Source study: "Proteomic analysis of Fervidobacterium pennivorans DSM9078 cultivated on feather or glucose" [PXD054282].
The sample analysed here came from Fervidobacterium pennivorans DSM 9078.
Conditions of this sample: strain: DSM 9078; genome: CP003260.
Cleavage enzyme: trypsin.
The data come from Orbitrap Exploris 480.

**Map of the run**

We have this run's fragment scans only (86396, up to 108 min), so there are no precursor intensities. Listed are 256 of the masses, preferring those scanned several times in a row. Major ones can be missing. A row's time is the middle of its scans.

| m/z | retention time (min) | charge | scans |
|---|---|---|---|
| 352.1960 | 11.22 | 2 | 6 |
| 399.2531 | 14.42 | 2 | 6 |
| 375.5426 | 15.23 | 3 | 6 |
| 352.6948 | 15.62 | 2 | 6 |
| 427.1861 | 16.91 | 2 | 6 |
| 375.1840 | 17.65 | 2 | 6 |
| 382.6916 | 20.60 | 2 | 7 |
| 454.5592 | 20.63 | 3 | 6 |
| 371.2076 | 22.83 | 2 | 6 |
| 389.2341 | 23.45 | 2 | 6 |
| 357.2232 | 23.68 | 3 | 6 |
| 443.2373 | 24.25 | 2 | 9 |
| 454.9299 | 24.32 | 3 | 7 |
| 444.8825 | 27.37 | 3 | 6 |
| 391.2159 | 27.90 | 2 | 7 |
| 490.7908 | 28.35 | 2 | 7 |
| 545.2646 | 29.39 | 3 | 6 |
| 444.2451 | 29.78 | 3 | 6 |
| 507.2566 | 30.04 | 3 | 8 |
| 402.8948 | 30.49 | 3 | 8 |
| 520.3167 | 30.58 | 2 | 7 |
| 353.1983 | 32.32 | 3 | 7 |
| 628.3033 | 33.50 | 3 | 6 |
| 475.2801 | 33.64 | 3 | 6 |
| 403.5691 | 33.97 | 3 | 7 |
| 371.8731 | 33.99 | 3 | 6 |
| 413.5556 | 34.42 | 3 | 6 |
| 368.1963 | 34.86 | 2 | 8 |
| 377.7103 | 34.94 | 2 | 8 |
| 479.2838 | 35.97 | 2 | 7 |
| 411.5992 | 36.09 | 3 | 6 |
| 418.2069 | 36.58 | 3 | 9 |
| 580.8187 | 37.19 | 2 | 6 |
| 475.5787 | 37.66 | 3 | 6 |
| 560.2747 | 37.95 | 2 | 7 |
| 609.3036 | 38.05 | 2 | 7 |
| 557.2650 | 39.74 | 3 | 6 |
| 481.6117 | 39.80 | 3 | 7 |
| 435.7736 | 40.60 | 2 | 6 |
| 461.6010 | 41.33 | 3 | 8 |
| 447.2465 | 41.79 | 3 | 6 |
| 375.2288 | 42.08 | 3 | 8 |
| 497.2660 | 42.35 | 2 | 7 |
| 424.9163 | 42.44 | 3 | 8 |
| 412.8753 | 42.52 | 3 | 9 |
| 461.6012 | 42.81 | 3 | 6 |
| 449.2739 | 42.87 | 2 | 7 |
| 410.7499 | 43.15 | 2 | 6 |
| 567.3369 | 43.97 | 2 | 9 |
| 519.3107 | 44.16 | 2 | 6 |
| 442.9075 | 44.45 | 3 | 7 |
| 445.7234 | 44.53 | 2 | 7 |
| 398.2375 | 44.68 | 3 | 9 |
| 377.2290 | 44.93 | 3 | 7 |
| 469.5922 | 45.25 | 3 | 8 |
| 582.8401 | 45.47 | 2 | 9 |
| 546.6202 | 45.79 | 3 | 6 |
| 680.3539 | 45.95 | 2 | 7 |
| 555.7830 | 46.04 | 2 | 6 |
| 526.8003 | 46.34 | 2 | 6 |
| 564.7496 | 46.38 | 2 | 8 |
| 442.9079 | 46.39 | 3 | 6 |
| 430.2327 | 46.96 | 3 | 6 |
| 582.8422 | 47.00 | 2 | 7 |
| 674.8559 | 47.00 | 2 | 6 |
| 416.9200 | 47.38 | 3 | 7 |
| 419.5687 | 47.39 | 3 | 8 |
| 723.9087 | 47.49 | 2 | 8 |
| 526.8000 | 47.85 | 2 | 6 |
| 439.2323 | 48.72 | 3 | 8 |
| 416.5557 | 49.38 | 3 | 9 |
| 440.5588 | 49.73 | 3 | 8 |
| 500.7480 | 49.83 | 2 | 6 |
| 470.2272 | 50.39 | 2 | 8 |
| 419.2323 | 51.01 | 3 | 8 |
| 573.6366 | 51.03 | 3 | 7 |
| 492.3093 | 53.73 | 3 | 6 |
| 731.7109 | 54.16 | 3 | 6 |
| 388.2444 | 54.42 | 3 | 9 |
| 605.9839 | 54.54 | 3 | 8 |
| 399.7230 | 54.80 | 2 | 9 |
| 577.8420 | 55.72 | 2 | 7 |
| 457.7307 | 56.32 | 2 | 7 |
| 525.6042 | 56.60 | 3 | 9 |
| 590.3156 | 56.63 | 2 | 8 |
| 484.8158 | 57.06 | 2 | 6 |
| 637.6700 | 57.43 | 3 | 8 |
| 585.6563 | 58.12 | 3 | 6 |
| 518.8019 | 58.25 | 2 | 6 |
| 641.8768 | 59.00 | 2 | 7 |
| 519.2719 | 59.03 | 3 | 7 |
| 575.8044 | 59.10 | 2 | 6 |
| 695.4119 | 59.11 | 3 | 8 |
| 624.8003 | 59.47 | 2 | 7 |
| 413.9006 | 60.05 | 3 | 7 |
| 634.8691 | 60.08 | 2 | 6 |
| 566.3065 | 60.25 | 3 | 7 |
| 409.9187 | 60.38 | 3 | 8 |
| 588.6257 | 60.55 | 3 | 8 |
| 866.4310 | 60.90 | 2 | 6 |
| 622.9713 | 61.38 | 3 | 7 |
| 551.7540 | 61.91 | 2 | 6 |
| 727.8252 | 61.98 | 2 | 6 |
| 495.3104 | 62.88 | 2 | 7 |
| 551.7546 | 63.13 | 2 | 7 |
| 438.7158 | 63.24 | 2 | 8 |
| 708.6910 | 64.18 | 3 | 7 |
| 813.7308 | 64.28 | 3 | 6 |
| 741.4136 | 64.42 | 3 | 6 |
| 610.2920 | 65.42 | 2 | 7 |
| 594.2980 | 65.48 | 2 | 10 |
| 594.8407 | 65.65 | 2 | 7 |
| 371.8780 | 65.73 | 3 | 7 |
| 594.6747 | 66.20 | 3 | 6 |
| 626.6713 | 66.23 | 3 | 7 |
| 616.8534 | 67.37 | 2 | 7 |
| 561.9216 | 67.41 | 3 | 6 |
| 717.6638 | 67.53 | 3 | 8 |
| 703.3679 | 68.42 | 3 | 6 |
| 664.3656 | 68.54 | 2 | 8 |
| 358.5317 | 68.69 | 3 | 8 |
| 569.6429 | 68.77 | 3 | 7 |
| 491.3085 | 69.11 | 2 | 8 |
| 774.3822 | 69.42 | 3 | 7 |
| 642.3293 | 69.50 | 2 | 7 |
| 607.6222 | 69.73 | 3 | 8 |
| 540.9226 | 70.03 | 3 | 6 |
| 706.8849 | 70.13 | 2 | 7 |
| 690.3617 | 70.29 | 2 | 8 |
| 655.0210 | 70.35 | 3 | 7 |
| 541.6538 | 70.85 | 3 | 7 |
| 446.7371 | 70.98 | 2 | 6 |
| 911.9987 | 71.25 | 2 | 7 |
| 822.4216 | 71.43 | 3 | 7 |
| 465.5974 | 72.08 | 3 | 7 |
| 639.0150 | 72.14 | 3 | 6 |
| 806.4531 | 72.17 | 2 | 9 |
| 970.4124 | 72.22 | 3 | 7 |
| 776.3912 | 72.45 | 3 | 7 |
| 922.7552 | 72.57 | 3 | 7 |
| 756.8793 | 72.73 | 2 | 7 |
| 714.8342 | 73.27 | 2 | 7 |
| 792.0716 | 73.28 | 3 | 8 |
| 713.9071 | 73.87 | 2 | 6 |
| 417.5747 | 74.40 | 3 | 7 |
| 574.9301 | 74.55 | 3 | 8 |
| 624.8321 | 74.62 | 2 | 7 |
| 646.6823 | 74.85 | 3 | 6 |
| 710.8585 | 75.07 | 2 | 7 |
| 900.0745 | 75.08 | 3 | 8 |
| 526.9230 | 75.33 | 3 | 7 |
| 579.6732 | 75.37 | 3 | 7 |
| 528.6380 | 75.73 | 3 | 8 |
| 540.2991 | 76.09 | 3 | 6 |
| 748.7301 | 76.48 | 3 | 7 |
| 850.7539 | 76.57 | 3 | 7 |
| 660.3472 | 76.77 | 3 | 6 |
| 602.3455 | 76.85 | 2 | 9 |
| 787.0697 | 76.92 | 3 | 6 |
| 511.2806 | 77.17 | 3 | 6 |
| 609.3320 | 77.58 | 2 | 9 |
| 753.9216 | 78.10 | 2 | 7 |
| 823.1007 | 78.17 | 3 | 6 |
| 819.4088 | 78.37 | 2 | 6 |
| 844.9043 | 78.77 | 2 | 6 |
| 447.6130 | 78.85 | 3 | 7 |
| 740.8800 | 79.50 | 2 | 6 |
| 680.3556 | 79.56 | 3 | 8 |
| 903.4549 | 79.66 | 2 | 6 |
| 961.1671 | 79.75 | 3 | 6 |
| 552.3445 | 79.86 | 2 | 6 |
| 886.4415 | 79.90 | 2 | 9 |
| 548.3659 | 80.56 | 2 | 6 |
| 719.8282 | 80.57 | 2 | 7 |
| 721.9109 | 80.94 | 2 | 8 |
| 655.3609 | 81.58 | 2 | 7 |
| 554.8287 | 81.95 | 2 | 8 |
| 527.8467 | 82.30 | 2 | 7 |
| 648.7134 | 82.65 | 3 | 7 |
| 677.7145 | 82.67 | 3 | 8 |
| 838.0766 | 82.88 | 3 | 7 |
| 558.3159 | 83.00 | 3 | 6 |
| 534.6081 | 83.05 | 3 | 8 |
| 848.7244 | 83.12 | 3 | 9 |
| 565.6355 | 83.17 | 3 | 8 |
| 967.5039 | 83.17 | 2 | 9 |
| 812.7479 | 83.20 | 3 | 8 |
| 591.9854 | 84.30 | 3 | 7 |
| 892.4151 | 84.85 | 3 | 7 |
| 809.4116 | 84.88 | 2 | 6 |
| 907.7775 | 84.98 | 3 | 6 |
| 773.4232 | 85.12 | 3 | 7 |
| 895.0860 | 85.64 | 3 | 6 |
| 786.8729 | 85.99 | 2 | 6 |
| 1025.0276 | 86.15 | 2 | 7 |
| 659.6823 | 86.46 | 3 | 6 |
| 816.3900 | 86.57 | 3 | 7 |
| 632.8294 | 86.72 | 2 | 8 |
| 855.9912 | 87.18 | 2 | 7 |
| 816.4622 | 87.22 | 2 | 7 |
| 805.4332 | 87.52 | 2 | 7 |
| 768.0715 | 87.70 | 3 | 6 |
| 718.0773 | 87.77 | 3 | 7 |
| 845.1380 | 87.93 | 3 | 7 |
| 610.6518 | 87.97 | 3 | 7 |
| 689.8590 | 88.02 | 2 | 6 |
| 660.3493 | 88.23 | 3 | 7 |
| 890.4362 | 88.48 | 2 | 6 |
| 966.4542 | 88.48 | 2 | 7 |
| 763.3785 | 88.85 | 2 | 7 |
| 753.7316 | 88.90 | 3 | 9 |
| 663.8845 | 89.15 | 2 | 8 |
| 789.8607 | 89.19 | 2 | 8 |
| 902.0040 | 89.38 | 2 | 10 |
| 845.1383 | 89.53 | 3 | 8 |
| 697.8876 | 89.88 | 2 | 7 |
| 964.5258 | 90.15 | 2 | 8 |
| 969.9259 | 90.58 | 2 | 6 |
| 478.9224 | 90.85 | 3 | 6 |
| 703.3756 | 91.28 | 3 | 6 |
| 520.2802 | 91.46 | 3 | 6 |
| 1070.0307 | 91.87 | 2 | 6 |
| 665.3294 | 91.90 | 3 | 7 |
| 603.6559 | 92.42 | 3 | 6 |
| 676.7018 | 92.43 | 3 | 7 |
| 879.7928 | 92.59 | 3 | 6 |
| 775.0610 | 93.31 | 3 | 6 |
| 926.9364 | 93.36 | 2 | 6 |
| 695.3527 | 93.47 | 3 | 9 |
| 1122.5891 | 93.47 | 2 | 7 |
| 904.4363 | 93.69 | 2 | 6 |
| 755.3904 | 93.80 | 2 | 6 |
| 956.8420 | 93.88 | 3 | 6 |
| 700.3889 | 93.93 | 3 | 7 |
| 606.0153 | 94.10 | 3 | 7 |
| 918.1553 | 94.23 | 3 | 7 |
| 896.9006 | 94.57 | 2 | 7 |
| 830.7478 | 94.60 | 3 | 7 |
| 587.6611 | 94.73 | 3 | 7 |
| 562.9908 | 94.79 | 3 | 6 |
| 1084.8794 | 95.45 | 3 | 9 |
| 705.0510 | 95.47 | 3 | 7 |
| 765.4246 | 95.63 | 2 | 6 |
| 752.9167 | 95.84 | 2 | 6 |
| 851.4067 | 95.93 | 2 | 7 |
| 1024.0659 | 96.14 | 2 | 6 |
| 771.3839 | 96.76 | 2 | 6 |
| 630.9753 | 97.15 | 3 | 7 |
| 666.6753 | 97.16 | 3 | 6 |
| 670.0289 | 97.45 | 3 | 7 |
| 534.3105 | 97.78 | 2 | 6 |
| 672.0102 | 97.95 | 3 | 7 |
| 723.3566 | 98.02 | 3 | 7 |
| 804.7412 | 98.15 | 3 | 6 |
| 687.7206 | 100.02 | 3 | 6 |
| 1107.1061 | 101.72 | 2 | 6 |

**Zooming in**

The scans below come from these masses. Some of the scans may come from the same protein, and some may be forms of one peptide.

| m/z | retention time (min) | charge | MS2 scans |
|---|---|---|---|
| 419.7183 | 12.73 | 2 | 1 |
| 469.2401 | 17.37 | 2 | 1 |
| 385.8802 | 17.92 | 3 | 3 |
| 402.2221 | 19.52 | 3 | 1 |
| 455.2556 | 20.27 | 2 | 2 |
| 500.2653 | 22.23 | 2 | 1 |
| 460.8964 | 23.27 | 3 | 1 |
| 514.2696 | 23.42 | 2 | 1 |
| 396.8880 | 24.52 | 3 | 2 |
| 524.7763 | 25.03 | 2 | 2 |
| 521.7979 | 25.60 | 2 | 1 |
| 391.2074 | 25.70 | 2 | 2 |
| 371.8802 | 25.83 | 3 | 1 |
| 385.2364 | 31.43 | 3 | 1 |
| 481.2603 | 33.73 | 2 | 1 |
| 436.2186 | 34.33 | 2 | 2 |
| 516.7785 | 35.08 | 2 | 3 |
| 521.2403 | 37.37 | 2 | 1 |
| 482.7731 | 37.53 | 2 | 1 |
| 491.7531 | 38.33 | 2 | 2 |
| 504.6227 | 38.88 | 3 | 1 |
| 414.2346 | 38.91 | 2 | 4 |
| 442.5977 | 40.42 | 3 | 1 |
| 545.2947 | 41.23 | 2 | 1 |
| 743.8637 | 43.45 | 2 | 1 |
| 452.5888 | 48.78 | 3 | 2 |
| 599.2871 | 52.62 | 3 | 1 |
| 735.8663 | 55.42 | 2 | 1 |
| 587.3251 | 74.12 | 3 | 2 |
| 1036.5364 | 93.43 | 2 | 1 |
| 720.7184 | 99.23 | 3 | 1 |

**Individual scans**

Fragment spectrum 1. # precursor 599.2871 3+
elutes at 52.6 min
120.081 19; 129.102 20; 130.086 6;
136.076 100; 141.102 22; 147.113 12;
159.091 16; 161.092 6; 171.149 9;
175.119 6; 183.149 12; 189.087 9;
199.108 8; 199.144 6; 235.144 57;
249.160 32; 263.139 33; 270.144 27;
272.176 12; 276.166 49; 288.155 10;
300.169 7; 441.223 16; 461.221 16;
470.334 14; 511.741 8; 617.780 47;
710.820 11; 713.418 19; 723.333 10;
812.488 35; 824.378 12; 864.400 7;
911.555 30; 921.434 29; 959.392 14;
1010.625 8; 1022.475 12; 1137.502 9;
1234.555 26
Leading candidate: YVIWPDGTTEKDDTR
Estimated probability: 0.98
From: EDD domain protein, DegV family (Ferpe_0426, H9UAM3)
Fragment matches:
136.076: immonium Y
159.091: immonium W
175.119: y1
235.144: a2
263.139: b2
272.176: internal-IW-CO
276.166: y2
300.169: internal-IW
511.741: y9(2+)
617.780: y11(2+)
710.820: y12(2+)
864.400: y7
1022.475: y9
1137.502: y10
1234.555: y11

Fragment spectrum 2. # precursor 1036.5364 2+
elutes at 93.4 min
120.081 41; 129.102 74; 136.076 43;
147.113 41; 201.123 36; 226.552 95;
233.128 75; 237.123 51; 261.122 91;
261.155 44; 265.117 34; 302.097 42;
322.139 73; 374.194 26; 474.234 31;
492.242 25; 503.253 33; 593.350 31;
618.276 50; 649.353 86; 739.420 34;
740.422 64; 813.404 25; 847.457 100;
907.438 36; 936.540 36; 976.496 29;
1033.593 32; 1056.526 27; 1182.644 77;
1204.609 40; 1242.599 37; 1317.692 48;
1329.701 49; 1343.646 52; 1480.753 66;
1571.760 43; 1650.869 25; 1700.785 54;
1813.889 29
Leading candidate: TYGVAVYLDIEPTPIEYK at M+1
Estimated probability: 0.99
From: Cell division protein FtsA (Ferpe_0379, H9UAH6)
Fragment matches:
129.102: y1-H2O
136.076: immonium Y
147.113: y1
237.123: a2
265.117: b2
322.139: b3
474.234: b5-H2O
492.242: b5
503.253: internal-PIEY
649.353: y5
847.457: y7
976.496: y8
1204.609: y10
1317.692: y11
1480.753: y12
1650.869: y14

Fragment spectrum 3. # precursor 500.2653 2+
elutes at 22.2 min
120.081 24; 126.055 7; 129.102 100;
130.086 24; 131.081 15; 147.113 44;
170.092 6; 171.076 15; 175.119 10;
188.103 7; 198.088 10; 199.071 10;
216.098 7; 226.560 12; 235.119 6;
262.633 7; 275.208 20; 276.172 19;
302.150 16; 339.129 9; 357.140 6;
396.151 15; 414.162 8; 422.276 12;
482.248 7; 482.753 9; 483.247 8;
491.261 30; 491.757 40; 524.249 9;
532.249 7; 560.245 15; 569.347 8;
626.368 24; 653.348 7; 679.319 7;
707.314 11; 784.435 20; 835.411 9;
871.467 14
Leading candidate: QSGTGFFKK
Estimated probability: 0.99
From: Cell division protein FtsA (Ferpe_0379, H9UAH6)
Fragment matches:
120.081: immonium F
129.102: y1-H2O
130.086: y1-NH3
147.113: y1
188.103: a2
198.088: b2-H2O
199.071: b2-NH3
216.098: b2
275.208: y2
276.172: internal-FK
357.140: b4-NH3
414.162: b5-NH3
422.276: y3
491.261: precursor-H2O(2+)
491.757: precursor-NH3(2+)
560.245: b6-H2O
569.347: y4
626.368: y5
707.314: b7-H2O
784.435: y7
835.411: b8-H2O
871.467: y8

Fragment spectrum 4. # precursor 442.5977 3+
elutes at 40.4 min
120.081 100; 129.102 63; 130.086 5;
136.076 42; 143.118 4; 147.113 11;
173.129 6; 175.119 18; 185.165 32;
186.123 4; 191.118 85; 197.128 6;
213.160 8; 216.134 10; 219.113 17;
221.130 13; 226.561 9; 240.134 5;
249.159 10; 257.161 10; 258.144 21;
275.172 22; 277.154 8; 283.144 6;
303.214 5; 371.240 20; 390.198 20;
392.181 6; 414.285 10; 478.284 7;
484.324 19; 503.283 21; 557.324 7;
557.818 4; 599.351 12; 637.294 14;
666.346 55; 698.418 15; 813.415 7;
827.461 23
Leading candidate: VLASKEVDIPVR
Estimated probability: 0.99
From: EDD domain protein, DegV family (Ferpe_0426, H9UAM3)
Fragment matches:
175.119: y1
185.165: a2
186.123: y3(2+)
213.160: b2
257.161: y2-NH3
371.240: y3
484.324: y4
599.351: y5
698.418: y6
827.461: y7

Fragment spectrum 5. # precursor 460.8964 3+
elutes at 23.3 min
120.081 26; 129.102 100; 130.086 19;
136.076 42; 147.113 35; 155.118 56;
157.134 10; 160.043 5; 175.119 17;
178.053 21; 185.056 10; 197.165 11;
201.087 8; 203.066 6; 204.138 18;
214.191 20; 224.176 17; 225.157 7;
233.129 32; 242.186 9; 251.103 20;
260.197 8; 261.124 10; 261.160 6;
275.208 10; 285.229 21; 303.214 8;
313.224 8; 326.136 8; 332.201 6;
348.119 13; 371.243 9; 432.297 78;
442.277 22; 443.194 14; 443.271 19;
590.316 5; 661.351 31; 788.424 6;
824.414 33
Leading candidate: DDTRDFNELKK
Estimated probability: 0.60
From: EDD domain protein, DegV family (Ferpe_0426, H9UAM3), if the peptide is right
Fragment matches:
120.081: immonium F
129.102: y1-H2O
130.086: y1-NH3
147.113: y1
203.066: a2
275.208: y2

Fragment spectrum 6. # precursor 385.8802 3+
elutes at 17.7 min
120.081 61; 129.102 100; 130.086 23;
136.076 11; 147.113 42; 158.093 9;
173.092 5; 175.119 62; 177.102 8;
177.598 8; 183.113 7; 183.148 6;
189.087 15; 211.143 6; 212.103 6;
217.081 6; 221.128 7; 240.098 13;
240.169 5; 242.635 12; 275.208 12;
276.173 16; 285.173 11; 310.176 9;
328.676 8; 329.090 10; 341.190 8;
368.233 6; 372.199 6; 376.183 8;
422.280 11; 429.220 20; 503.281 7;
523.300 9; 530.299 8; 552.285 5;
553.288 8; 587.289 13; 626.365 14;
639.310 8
Compared with scan 3, this peptide measures about 156.10 Da heavier. The peaks in common include that scan's y1, y2, y3 and y5. Moved by the same mass: that scan's b2 to 372.199 (b3 here).
Leading candidate: RQSGTGFFKK
Estimated probability: 0.99
From: Cell division protein FtsA (Ferpe_0379, H9UAH6)
Fragment matches:
120.081: immonium F
129.102: y1-H2O
130.086: y1-NH3
147.113: y1
177.598: b3-H2O(2+)
275.208: y2
285.173: y4(2+)
372.199: b3
422.280: y3
429.220: b4
587.289: b6
626.365: y5

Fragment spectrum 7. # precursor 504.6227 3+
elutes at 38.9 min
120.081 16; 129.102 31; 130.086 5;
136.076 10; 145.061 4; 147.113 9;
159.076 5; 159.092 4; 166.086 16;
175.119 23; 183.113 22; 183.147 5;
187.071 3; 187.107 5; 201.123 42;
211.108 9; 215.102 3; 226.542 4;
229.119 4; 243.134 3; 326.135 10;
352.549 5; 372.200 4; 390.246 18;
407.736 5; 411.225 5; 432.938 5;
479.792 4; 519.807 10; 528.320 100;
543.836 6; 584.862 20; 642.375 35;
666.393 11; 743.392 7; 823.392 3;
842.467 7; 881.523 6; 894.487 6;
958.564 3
Leading candidate: EVDIPVRVVDSKR
Estimated probability: 0.99
From: EDD domain protein, DegV family (Ferpe_0426, H9UAM3)
Fragment matches:
175.119: y1
187.107: internal-VD-CO
201.123: a2
211.108: b2-H2O
215.102: internal-VD
229.119: b2
326.135: b3-H2O
390.246: y3
479.792: y8(2+)
519.807: y9-NH3(2+)
528.320: y9(2+)
584.862: y10(2+)
642.375: y11(2+)
666.393: internal-PVRVVD

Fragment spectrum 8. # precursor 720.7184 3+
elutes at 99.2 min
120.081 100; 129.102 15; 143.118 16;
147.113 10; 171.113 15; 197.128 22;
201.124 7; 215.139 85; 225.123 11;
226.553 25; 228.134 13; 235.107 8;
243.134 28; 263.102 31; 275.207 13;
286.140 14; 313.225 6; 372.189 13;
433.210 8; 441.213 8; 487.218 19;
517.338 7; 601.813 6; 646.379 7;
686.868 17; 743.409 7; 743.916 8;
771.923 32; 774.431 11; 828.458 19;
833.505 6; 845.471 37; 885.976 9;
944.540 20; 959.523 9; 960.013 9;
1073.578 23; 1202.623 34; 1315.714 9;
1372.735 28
Leading candidate: ELFDLGLGLEEVAQELEKK
Estimated probability: 0.99
From: EDD domain protein, DegV family (Ferpe_0426, H9UAM3)
Fragment matches:
120.081: immonium F
129.102: y1-H2O
143.118: internal-LG-CO
147.113: y1
171.113: internal-LG
215.139: a2
225.123: b2-H2O
228.134: internal-GLG
235.107: internal-FD-CO
243.134: b2
263.102: internal-FD
275.207: y2
286.140: internal-DLG
372.189: b3-H2O
433.210: internal-FDLG
487.218: b4-H2O
517.338: y4
601.813: y10(2+)
646.379: y5
686.868: y12(2+)
743.409: y13(2+)
743.916: y13(2+)+i
771.923: y14(2+)
774.431: y6
828.458: y15(2+)
845.471: y7
885.976: y16(2+)
944.540: y8
959.523: y17(2+)
1073.578: y9
1202.623: y10
1315.714: y11
1372.735: y12

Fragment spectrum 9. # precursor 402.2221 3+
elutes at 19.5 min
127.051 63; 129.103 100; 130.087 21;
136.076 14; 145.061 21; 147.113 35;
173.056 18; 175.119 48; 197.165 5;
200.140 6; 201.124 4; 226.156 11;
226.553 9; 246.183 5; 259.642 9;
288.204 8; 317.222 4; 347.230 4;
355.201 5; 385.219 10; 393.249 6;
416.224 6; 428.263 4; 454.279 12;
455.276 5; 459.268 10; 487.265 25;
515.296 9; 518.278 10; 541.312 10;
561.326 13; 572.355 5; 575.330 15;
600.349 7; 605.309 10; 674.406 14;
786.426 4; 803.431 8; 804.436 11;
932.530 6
Leading candidate: RASTAISPM[+15.9949]VR
Estimated probability: 0.98
From: EDD domain protein, DegV family (Ferpe_0426, H9UAM3)
Fragment matches:
175.119: y1
259.642: y4(2+)
416.224: b4
454.279: y4-CH4SO
459.268: a5
487.265: b5
518.278: y4
541.312: y5-CH4SO
572.355: a6
600.349: b6
605.309: y5

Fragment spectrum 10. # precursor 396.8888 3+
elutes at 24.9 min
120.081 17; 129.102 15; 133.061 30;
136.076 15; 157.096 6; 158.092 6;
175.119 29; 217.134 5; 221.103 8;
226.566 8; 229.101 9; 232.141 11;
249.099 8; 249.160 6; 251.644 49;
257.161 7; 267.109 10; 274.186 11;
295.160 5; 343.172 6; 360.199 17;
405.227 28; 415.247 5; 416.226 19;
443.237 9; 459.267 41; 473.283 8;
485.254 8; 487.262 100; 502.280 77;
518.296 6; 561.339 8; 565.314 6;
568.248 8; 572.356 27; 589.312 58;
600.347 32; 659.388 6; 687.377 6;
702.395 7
Relative to scan 9, the neutral mass is about 16.00 Da lighter. Shared peaks include scan 9's b4, b5, b6 and y1. Moved by the same mass, divided by the ion's charge: that scan's y4 to 502.280, y4(2+) to 251.644, y5 to 589.312.
Leading candidate: RASTAISPMVR
Estimated probability: 0.99
From: EDD domain protein, DegV family (Ferpe_0426, H9UAM3)
Fragment matches:
158.092: b3(2+)
175.119: y1
229.101: internal-PM
251.644: y4(2+)
257.161: y2-NH3
274.186: y2
295.160: y5(2+)
405.227: y3
416.226: b4
459.267: a5
485.254: y4-NH3
487.262: b5
502.280: y4
589.312: y5
600.347: b6
687.377: b7
702.395: y6

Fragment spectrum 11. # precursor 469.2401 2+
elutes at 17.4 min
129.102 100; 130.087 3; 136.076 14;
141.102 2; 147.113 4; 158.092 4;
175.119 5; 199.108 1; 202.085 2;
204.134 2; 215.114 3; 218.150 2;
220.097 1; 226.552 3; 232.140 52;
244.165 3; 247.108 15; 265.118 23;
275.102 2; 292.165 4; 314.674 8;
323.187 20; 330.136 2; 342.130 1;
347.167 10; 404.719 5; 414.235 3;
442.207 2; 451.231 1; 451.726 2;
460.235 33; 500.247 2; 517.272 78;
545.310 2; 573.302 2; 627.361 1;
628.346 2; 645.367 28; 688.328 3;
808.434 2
Leading candidate: EYKGLDGR
Estimated probability: 0.99
From: Cell division protein FtsA (Ferpe_0379, H9UAH6)
Fragment matches:
136.076: immonium Y
158.092: y1-NH3
175.119: y1
215.114: y2-NH3
232.140: y2
265.118: a2
275.102: b2-H2O
292.165: internal-YK
314.674: y6-NH3(2+)
323.187: y6(2+)
347.167: y3
404.719: y7(2+)
414.235: internal-KGLD
460.235: precursor-H2O(2+)
500.247: y5-NH3
517.272: y5
573.302: b5-H2O
627.361: y6-H2O
628.346: y6-NH3
645.367: y6
688.328: b6-H2O
808.434: y7

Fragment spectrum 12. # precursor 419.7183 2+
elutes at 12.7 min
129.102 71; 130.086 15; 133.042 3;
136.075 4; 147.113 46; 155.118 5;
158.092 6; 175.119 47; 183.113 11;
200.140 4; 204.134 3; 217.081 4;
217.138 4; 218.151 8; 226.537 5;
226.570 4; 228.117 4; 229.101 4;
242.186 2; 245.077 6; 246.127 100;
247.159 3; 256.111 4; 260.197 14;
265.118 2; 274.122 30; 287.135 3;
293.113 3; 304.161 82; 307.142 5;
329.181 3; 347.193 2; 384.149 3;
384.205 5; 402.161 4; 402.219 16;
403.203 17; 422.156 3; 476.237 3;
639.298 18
Leading candidate: AKYEEAK
Estimated probability: 0.99
From: EDD domain protein, DegV family (Ferpe_0426, H9UAM3)
Fragment matches:
129.102: y1-H2O
130.086: y1-NH3
136.075: immonium Y
147.113: y1
183.113: b2-NH3
200.140: b2
218.151: y2
329.181: y3-H2O
347.193: y3
384.205: y6(2+)
422.156: internal-YEE
476.237: y4
639.298: y5

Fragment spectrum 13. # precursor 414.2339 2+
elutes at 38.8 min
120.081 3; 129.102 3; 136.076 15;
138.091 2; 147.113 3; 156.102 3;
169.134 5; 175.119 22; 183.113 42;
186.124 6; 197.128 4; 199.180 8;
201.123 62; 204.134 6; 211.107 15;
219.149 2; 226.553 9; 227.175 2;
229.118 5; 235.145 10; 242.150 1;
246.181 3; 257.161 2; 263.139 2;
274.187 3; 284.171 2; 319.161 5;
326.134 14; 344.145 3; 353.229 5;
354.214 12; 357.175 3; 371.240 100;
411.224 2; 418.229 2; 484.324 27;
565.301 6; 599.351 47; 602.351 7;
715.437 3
Relative to scan 4, this peptide measures about 498.32 Da lighter. The peaks in common include that scan's y1, y3, y4 and y5.
Leading candidate: EVDIPVR
Estimated probability: 0.99
From: EDD domain protein, DegV family (Ferpe_0426, H9UAM3)
Fragment matches:
169.134: internal-PV-CO
175.119: y1
197.128: internal-PV
201.123: a2
211.107: b2-H2O
229.118: b2
257.161: y2-NH3
274.187: y2
326.134: b3-H2O
344.145: b3
353.229: y3-H2O
354.214: y3-NH3
371.240: y3
484.324: y4
599.351: y5

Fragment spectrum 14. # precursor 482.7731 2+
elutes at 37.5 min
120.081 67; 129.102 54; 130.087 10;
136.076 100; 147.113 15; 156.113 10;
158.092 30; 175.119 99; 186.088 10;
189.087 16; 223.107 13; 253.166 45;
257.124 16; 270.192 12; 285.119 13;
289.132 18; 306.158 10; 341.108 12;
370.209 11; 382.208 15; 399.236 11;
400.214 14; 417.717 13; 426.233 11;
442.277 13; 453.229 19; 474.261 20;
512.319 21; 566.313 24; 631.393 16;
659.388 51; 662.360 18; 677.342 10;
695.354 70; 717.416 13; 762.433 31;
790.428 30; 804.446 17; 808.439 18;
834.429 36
Leading candidate: LREIFMR
Estimated probability: 0.99
From: Cell division protein FtsA (Ferpe_0379, H9UAH6)
Fragment matches:
120.081: immonium F
158.092: y1-NH3
175.119: y1
253.166: b2-NH3
270.192: b2
289.132: y2-NH3
306.158: y2
382.208: b3-NH3
399.236: b3
417.717: y6-NH3(2+)
426.233: y6(2+)
453.229: y3
474.261: precursor-NH3(2+)
512.319: b4
566.313: y4
631.393: a5
659.388: b5
677.342: y5-H2O
695.354: y5
762.433: a6
790.428: b6
834.429: y6-NH3

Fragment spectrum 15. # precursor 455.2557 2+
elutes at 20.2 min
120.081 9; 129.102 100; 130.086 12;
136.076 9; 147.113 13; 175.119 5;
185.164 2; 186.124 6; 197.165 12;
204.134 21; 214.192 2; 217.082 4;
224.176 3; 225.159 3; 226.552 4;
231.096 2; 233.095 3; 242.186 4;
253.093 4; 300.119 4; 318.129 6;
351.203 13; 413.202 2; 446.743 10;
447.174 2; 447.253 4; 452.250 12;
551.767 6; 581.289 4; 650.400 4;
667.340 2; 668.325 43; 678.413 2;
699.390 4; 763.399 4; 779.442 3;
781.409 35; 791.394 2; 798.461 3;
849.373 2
Leading candidate: KLSETFGK
Estimated probability: 0.99
From: Cell division protein FtsA (Ferpe_0379, H9UAH6)
Fragment matches:
120.081: immonium F
129.102: y1-H2O
130.086: y1-NH3
147.113: y1
186.124: y2-H2O
204.134: y2
214.192: a2
217.082: internal-SE
224.176: b2-H2O
225.159: b2-NH3
231.096: internal-ET
242.186: b2
300.119: internal-SET-H2O
318.129: internal-SET
351.203: y3
446.743: precursor-NH3(2+)
452.250: y4
581.289: y5
668.325: y6
763.399: b7
781.409: y7

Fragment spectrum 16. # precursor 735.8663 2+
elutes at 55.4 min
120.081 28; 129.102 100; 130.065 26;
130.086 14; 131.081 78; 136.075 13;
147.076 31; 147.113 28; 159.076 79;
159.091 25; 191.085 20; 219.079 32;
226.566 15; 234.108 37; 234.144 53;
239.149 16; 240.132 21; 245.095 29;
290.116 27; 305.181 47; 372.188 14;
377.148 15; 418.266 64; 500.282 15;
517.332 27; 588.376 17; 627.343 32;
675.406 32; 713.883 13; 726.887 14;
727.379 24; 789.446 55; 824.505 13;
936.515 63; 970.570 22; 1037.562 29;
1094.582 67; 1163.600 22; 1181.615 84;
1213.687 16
Leading candidate: SAMSGTFNSAVLASK
Estimated probability: 0.99
From: EDD domain protein, DegV family (Ferpe_0426, H9UAM3)
Fragment matches:
120.081: immonium F
129.102: y1-H2O
130.086: y1-NH3
131.081: a2
147.113: y1
159.076: b2
191.085: internal-MS-CO
219.079: internal-MS
234.144: y2
290.116: b3
305.181: y3
372.188: internal-NSAV
377.148: b4
418.266: y4
517.332: y5
588.376: y6
675.406: y7
789.446: y8
936.515: y9
1037.562: y10
1094.582: y11
1163.600: y12-H2O
1181.615: y12

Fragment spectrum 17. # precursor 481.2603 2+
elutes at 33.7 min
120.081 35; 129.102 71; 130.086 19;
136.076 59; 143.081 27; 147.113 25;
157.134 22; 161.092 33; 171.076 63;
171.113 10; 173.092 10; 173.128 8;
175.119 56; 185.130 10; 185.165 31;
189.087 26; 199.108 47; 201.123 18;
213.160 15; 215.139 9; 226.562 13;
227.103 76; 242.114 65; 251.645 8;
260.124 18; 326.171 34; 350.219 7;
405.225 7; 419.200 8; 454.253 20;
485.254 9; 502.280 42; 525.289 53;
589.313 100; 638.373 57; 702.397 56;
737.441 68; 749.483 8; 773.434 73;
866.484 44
Against scan 10, the neutral mass is about 227.14 Da lighter. Recurring here: that scan's y1, y3, y4, y4(2+), y5 and y6. Shifted by that mass: that scan's b4 to 189.087 (b2 here), b5 to 260.124 (b3 here).
Leading candidate: STAISPMVR
Estimated probability: 0.99
From: EDD domain protein, DegV family (Ferpe_0426, H9UAM3)
Fragment matches:
157.134: internal-AI-CO
161.092: a2
171.076: b2-H2O
173.092: internal-TA
173.128: internal-IS-CO
175.119: y1
185.130: internal-AI
189.087: b2
201.123: internal-IS
242.114: b3-H2O
251.645: y4(2+)
260.124: b3
405.225: y3
485.254: y4-NH3
502.280: y4
589.313: y5
702.397: y6
773.434: y7

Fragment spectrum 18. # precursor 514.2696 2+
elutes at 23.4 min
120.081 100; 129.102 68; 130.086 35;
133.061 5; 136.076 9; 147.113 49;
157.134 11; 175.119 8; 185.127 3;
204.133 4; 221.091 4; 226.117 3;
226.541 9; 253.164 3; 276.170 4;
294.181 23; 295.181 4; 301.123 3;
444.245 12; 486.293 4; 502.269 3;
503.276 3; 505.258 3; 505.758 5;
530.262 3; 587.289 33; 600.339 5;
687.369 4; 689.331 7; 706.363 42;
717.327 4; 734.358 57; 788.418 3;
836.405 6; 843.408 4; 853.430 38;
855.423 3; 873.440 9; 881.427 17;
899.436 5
Compared with scan 6, this peptide measures about 128.09 Da lighter. The peaks in common include scan 6's b6 and y1. Moved by the same mass: scan 6's y3 to 294.181 (y2 here).
Leading candidate: RQSGTGFFK
Estimated probability: 0.99
From: Cell division protein FtsA (Ferpe_0379, H9UAH6)
Fragment matches:
120.081: immonium F
129.102: y1-H2O
130.086: y1-NH3
147.113: y1
276.170: y2-H2O
294.181: y2
505.758: precursor-NH3(2+)
530.262: b5
587.289: b6
706.363: a7
717.327: b7-NH3
734.358: b7
853.430: a8
881.427: b8

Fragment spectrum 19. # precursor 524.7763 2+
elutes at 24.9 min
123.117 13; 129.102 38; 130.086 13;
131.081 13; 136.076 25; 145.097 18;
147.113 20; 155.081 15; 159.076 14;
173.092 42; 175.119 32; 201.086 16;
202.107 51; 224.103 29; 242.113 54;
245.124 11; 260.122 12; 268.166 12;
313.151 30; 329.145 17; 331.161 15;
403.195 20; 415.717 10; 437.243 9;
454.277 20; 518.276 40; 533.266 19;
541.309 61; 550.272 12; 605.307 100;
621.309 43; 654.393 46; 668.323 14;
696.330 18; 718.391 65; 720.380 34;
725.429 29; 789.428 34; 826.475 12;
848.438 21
Relative to scan 9, this peptide measures about 156.11 Da lighter. Recurring here: that scan's y1, y4 and y5. Shifted by that mass: scan 9's b4 to 260.122 (b3 here), b5 to 331.161 (b4 here).
Leading candidate: ASTAISPM[+15.9949]VR
Estimated probability: 0.99
From: EDD domain protein, DegV family (Ferpe_0426, H9UAM3)
Fragment matches:
131.081: a2
159.076: b2
175.119: y1
242.113: b3-H2O
260.122: b3
313.151: b4-H2O
331.161: b4
454.277: y4-CH4SO
518.276: y4
541.309: y5-CH4SO
605.307: y5
654.393: y6-CH4SO
718.391: y6
725.429: y7-CH4SO
789.428: y7
826.475: y8-CH4SO

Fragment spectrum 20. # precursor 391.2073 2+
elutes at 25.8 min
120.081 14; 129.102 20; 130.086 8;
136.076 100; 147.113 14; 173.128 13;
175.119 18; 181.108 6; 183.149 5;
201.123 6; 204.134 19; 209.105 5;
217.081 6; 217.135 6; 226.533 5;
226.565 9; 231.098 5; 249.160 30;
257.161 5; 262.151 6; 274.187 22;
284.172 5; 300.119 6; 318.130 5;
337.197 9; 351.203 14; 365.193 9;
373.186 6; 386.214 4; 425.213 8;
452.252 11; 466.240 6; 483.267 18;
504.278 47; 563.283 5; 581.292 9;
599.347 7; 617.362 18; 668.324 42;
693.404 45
Compared with scan 15, this peptide measures about 128.10 Da lighter. Recurring here: scan 15's y1, y2, y3, y4, y5 and y6.
Leading candidate: LSETFGK
Estimated probability: 0.99
From: Cell division protein FtsA (Ferpe_0379, H9UAH6)
Fragment matches:
120.081: immonium F
129.102: y1-H2O
130.086: y1-NH3
147.113: y1
173.128: a2
201.123: b2
204.134: y2
300.119: internal-SET-H2O
318.130: internal-SET
351.203: y3
452.252: y4
563.283: y5-H2O
581.292: y5
668.324: y6

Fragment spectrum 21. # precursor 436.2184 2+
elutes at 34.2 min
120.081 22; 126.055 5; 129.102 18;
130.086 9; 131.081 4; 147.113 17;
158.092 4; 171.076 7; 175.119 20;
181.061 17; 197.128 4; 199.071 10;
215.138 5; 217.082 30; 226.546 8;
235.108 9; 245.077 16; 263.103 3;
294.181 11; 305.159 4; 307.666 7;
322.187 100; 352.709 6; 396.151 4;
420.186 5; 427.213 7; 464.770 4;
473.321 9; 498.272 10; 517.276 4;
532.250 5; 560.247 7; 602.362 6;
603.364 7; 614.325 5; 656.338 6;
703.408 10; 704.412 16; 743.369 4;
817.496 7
Against scan 3, the neutral mass is about 128.09 Da lighter. The peaks in common include scan 3's y1. Moved by the same mass: that scan's y3 to 294.181 (y2 here), y5 to 498.272 (y4 here), y7 to 656.338 (y6 here), y8 to 743.369 (y7 here).
Leading candidate: QSGTGFFK
Estimated probability: 0.99
From: Cell division protein FtsA (Ferpe_0379, H9UAH6)
Fragment matches:
120.081: immonium F
129.102: y1-H2O
130.086: y1-NH3
147.113: y1
199.071: b2-NH3
294.181: y2
427.213: precursor-H2O(2+)
498.272: y4
560.247: b6-H2O
656.338: y6
743.369: y7

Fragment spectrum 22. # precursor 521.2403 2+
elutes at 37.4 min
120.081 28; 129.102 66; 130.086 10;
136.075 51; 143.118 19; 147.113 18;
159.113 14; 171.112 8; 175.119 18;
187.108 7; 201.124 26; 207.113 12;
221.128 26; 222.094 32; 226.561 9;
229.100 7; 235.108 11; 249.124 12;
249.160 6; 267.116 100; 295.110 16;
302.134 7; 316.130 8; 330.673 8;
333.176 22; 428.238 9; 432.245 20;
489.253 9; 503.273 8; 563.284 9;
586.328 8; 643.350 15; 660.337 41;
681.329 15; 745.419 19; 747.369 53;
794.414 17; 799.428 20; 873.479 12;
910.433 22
Leading candidate: MYSPMVGEK
Estimated probability: 0.99
From: Cell division protein FtsA (Ferpe_0379, H9UAH6)
Fragment matches:
129.102: y1-H2O
130.086: y1-NH3
136.075: immonium Y
147.113: y1
229.100: internal-PM
267.116: a2
295.110: b2
316.130: internal-SPM
330.673: y6(2+)
333.176: y3
432.245: y4
563.284: y5
660.337: y6
747.369: y7
910.433: y8

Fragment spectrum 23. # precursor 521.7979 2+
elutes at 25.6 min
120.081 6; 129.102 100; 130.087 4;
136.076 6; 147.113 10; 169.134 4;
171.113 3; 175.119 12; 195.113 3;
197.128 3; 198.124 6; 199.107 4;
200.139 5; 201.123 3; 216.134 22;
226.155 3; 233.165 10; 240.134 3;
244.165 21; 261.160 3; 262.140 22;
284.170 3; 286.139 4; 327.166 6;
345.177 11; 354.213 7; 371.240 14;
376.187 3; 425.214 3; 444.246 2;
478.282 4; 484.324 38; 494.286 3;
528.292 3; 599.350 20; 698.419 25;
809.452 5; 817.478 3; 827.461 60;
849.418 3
Against scan 13, this peptide measures about 215.13 Da heavier. The peaks in common include scan 13's y1, y3, y4 and y5. Moved by the same mass: that scan's b2 to 444.246 (b4 here).
Leading candidate: SKEVDIPVR
Estimated probability: 0.99
From: EDD domain protein, DegV family (Ferpe_0426, H9UAM3)
Fragment matches:
169.134: internal-PV-CO
175.119: y1
197.128: internal-PV
198.124: b2-H2O
199.107: b2-NH3
216.134: b2
327.166: b3-H2O
345.177: b3
354.213: y3-NH3
371.240: y3
444.246: b4
478.282: y8(2+)
484.324: y4
599.350: y5
698.419: y6
809.452: y7-H2O
827.461: y7

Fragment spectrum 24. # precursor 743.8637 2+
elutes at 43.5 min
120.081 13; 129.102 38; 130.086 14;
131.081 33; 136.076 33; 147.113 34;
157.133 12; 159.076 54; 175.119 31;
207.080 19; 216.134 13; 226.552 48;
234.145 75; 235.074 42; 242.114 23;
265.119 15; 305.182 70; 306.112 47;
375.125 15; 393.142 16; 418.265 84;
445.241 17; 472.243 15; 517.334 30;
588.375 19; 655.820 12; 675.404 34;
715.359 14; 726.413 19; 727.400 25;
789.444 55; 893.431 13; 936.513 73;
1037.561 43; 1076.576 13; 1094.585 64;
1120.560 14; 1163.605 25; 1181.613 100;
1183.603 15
Relative to scan 16, this peptide measures about 15.99 Da heavier. Shared peaks include that scan's y5, y6, y7, y8, y9, y10, y11 and y12. Moved by the same mass: that scan's b3 to 306.112, b4 to 393.142.
Leading candidate: SAM[+15.9949]SGTFNSAVLASK
Estimated probability: 0.99
From: EDD domain protein, DegV family (Ferpe_0426, H9UAM3)
Fragment matches:
120.081: immonium F
129.102: y1-H2O
130.086: y1-NH3
131.081: a2
147.113: y1
159.076: b2
207.080: internal-M[+15.9949]S-CO
216.134: y2-H2O
234.145: y2
235.074: internal-M[+15.9949]S
242.114: b3-CH4SO
305.182: y3
306.112: b3
393.142: b4
418.265: y4
517.334: y5
588.375: y6
655.820: y13-H2O(2+)
675.404: y7
789.444: y8
936.513: y9
1037.561: y10
1076.576: y11-H2O
1094.585: y11
1163.605: y12-H2O
1181.613: y12

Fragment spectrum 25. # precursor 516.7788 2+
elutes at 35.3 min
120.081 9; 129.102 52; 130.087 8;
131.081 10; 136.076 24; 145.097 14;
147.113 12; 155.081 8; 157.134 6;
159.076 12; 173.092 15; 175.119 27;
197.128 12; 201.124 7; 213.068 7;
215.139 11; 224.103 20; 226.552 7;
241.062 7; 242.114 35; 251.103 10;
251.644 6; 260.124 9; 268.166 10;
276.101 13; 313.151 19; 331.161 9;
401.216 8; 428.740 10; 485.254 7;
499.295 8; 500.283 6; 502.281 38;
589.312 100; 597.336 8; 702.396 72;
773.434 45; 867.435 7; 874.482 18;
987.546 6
Relative to scan 19, this peptide measures about 15.99 Da lighter. The peaks in common include that scan's b2, b3, b4 and y1. Shifted by that mass: that scan's y4 to 502.281, y5 to 589.312, y6 to 702.396, y7 to 773.434.
Leading candidate: ASTAISPMVR
Estimated probability: 0.99
From: EDD domain protein, DegV family (Ferpe_0426, H9UAM3)
Fragment matches:
131.081: a2
145.097: internal-TA-CO
155.081: internal-TA-H2O
159.076: b2
173.092: internal-TA
175.119: y1
201.124: internal-IS
242.114: b3-H2O
260.124: b3
313.151: b4-H2O
331.161: b4
428.740: y8-H2O(2+)
485.254: y4-NH3
502.281: y4
589.312: y5
702.396: y6
773.434: y7
874.482: y8

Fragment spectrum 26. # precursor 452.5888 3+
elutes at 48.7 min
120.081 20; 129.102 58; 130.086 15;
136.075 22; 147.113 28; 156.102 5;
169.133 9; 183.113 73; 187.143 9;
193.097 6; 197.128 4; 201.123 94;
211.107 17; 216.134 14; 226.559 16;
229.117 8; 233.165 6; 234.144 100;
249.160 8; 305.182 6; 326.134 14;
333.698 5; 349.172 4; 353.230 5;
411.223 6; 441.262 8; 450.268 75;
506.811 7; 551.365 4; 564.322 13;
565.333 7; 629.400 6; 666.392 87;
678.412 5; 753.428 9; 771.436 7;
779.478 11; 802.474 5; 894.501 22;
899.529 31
Relative to scan 7, this peptide measures about 156.10 Da lighter. Shared peaks include that scan's b2. Shifted by that mass, divided by the ion's charge: that scan's y3 to 234.144 (y2 here), y9(2+) to 450.268 (y8(2+) here), y10(2+) to 506.811 (y9(2+) here), y11(2+) to 564.322 (y10(2+) here).
Leading candidate: EVDIPVRVVDSK
Estimated probability: 0.99
From: EDD domain protein, DegV family (Ferpe_0426, H9UAM3)
Fragment matches:
129.102: y1-H2O
130.086: y1-NH3
147.113: y1
169.133: internal-PV-CO
197.128: internal-PV
201.123: a2
211.107: b2-H2O
216.134: y2-H2O
229.117: b2
234.144: y2
326.134: b3-H2O
349.172: y3
353.230: internal-PVR
441.262: y8-H2O(2+)
450.268: y8(2+)
506.811: y9(2+)
551.365: internal-PVRVV
564.322: y10(2+)
666.392: internal-PVRVVD
802.474: y7
899.529: y8

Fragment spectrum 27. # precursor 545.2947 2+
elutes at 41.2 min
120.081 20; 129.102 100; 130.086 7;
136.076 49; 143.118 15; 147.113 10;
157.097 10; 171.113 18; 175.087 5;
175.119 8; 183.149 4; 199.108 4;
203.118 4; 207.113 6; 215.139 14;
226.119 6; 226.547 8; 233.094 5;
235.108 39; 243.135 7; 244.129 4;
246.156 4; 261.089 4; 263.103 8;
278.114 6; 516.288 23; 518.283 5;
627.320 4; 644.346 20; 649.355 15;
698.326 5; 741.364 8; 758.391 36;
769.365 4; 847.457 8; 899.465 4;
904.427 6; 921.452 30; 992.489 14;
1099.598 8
Leading candidate: IEPTPIEYK
Estimated probability: 0.45
From: Cell division protein FtsA (Ferpe_0379, H9UAH6), if the peptide is right
Fragment matches:
129.102: y1-H2O
130.086: y1-NH3
136.076: immonium Y
147.113: y1
215.139: a2
243.135: b2
649.355: y5
847.457: y7

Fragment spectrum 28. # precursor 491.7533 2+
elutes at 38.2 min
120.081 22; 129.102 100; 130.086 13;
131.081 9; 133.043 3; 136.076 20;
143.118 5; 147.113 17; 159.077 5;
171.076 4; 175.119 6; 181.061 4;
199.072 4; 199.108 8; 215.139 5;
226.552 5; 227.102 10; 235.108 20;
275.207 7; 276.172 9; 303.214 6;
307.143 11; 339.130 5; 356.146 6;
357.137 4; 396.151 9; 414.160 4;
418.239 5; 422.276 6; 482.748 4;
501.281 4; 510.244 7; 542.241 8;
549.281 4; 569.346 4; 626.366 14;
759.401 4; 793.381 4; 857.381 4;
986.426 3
Relative to scan 3, the neutral mass is about 17.02 Da lighter. The peaks in common include scan 3's y1, y2, y3, y4 and y5. Moved by the same mass: scan 3's b2 to 199.072.
Leading candidate: [-17.0265]-QSGTGFFKK
Estimated probability: 0.99
From: Cell division protein FtsA (Ferpe_0379, H9UAH6)
Fragment matches:
120.081: immonium F
129.102: y1-H2O
130.086: y1-NH3
147.113: y1
171.076: a2
181.061: b2-H2O
199.072: b2
275.207: y2
339.130: b4-H2O
357.137: b4
396.151: b5-H2O
414.160: b5
422.276: y3
482.748: precursor-H2O(2+)
569.346: y4
626.366: y5

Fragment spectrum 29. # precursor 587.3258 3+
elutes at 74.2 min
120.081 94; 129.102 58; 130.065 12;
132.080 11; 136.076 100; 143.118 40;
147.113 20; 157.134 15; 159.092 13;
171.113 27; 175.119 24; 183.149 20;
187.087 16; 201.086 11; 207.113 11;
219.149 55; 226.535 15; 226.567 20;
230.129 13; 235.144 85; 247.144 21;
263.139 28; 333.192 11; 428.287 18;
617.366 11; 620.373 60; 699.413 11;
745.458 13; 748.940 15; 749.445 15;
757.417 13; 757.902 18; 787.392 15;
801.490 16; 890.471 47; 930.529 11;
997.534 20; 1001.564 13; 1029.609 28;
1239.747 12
Leading candidate: none found

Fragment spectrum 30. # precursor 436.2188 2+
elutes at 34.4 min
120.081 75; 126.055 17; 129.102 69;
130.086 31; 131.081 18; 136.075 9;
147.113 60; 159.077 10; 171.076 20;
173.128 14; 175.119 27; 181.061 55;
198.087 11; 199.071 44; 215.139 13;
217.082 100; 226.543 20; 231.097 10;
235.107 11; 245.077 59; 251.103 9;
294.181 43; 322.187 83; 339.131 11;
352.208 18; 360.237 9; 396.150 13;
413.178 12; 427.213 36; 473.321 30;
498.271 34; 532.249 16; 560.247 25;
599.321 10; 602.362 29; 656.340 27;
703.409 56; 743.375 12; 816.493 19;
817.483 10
The same precursor as scan 21 and at about the same time. The peaks in common include scan 21's y1, y2, y4, y6 and y7.
Leading candidate: QSGTGFFK
Estimated probability: 0.99
From: Cell division protein FtsA (Ferpe_0379, H9UAH6)
Fragment matches:
120.081: immonium F
129.102: y1-H2O
130.086: y1-NH3
147.113: y1
198.087: b2-H2O
199.071: b2-NH3
294.181: y2
413.178: b5-H2O
427.213: precursor-H2O(2+)
498.271: y4
560.247: b6-H2O
599.321: y5
656.340: y6
743.375: y7

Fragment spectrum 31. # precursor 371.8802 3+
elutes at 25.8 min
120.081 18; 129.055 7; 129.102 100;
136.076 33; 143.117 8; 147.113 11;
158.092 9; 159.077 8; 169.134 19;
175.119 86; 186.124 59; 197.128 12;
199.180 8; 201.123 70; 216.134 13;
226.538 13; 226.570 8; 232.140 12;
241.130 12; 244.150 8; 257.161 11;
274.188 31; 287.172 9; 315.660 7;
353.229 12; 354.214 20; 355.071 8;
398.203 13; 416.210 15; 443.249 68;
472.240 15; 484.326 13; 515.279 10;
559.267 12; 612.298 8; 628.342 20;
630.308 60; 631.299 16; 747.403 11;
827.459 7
Against scan 23, this peptide measures about 71.04 Da heavier. Shared peaks include scan 23's y1, y4 and y7. Shifted by that mass: scan 23's b2 to 287.172 (b3 here), b3 to 416.210 (b4 here), b4 to 515.279 (b5 here).
Leading candidate: ASKEVDIPVR
Estimated probability: 0.99
From: EDD domain protein, DegV family (Ferpe_0426, H9UAM3)
Fragment matches:
158.092: y1-NH3
159.077: b2
169.134: internal-PV-CO
175.119: y1
186.124: y3(2+)
197.128: internal-PV
216.134: internal-SK
257.161: y2-NH3
274.188: y2
287.172: b3
315.660: b6(2+)
353.229: y3-H2O
354.214: y3-NH3
398.203: b4-H2O
416.210: b4
472.240: internal-KEVD
484.326: y4
515.279: b5
612.298: b6-H2O
630.308: b6
827.459: y7

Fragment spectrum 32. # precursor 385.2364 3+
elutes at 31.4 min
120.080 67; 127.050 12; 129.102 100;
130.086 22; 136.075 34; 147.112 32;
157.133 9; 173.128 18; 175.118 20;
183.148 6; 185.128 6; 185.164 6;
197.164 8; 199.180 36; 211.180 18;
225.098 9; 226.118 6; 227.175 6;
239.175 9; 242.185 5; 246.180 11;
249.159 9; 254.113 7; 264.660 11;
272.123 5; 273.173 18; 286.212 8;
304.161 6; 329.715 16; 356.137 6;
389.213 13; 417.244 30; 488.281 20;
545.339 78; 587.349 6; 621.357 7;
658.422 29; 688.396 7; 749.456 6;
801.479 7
Leading candidate: KLYKDFIVK
Estimated probability: 0.99
From: Cell division protein FtsA (Ferpe_0379, H9UAH6)
Fragment matches:
120.080: immonium F
129.102: y1-H2O
130.086: y1-NH3
136.075: immonium Y
147.112: y1
242.185: b2
246.180: y2
389.213: b6-H2O(2+)
621.357: y5
749.456: y6

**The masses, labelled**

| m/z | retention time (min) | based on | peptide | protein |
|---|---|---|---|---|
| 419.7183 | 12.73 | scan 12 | AKYEEAK | EDD domain protein, DegV family (H9UAM3) |
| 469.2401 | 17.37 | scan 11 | EYKGLDGR | Cell division protein FtsA (H9UAH6) |
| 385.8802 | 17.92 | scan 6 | RQSGTGFFKK | Cell division protein FtsA (H9UAH6) |
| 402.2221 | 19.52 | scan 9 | RASTAISPM[+15.9949]VR | EDD domain protein, DegV family (H9UAM3) |
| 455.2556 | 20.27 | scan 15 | KLSETFGK | Cell division protein FtsA (H9UAH6) |
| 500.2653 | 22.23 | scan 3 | QSGTGFFKK | Cell division protein FtsA (H9UAH6) |
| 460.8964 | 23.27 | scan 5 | DDTRDFNELKK (uncertain) | EDD domain protein, DegV family (H9UAM3), if the peptide is right |
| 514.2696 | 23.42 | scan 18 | RQSGTGFFK | Cell division protein FtsA (H9UAH6) |
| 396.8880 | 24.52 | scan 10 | RASTAISPMVR | EDD domain protein, DegV family (H9UAM3) |
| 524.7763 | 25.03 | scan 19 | ASTAISPM[+15.9949]VR | EDD domain protein, DegV family (H9UAM3) |
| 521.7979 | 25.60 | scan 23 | SKEVDIPVR | EDD domain protein, DegV family (H9UAM3) |
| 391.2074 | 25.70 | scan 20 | LSETFGK | Cell division protein FtsA (H9UAH6) |
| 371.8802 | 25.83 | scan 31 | ASKEVDIPVR | EDD domain protein, DegV family (H9UAM3) |
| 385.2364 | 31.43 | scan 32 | KLYKDFIVK | Cell division protein FtsA (H9UAH6) |
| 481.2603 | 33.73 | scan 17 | STAISPMVR | EDD domain protein, DegV family (H9UAM3) |
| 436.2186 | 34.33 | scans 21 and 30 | QSGTGFFK | Cell division protein FtsA (H9UAH6) |
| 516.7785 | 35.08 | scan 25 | ASTAISPMVR | EDD domain protein, DegV family (H9UAM3) |
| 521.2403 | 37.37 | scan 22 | MYSPMVGEK | Cell division protein FtsA (H9UAH6) |
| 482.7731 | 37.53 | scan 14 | LREIFMR | Cell division protein FtsA (H9UAH6) |
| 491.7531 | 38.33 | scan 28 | [-17.0265]-QSGTGFFKK | Cell division protein FtsA (H9UAH6) |
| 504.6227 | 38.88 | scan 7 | EVDIPVRVVDSKR | EDD domain protein, DegV family (H9UAM3) |
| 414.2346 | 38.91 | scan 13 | EVDIPVR | EDD domain protein, DegV family (H9UAM3) |
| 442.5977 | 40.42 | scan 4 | VLASKEVDIPVR | EDD domain protein, DegV family (H9UAM3) |
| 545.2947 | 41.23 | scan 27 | IEPTPIEYK (only a guess) | Cell division protein FtsA (H9UAH6), if the peptide is right |
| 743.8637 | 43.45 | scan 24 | SAM[+15.9949]SGTFNSAVLASK | EDD domain protein, DegV family (H9UAM3) |
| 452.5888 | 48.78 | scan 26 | EVDIPVRVVDSK | EDD domain protein, DegV family (H9UAM3) |
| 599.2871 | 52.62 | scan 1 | YVIWPDGTTEKDDTR | EDD domain protein, DegV family (H9UAM3) |
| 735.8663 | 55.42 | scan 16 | SAMSGTFNSAVLASK | EDD domain protein, DegV family (H9UAM3) |
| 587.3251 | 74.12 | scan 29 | not assigned | - |
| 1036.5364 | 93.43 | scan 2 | TYGVAVYLDIEPTPIEYK at M+1 | Cell division protein FtsA (H9UAH6) |
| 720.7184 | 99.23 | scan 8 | ELFDLGLGLEEVAQELEKK | EDD domain protein, DegV family (H9UAM3) |

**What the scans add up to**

- Scans 1, 4, 7, 8, 9, 10, 12, 13, 16, 17, 19, 23, 24, 25, 26 and 31: 13 peptides of EDD domain protein, DegV family (Ferpe_0426, H9UAM3). These scans cover residues 33-47, 78-84, 98-135 and 139-157 of its 291 residues. Scan 5 may belong here too.
- Scans 2, 3, 6, 11, 14, 15, 18, 20, 21, 22, 28, 30 and 32: 11 peptides of Cell division protein FtsA (Ferpe_0379, H9UAH6). These scans cover residues 260-282, 300-306, 309-317, 395-403 and 407-423 of its 426 residues. Scan 27 may belong here too.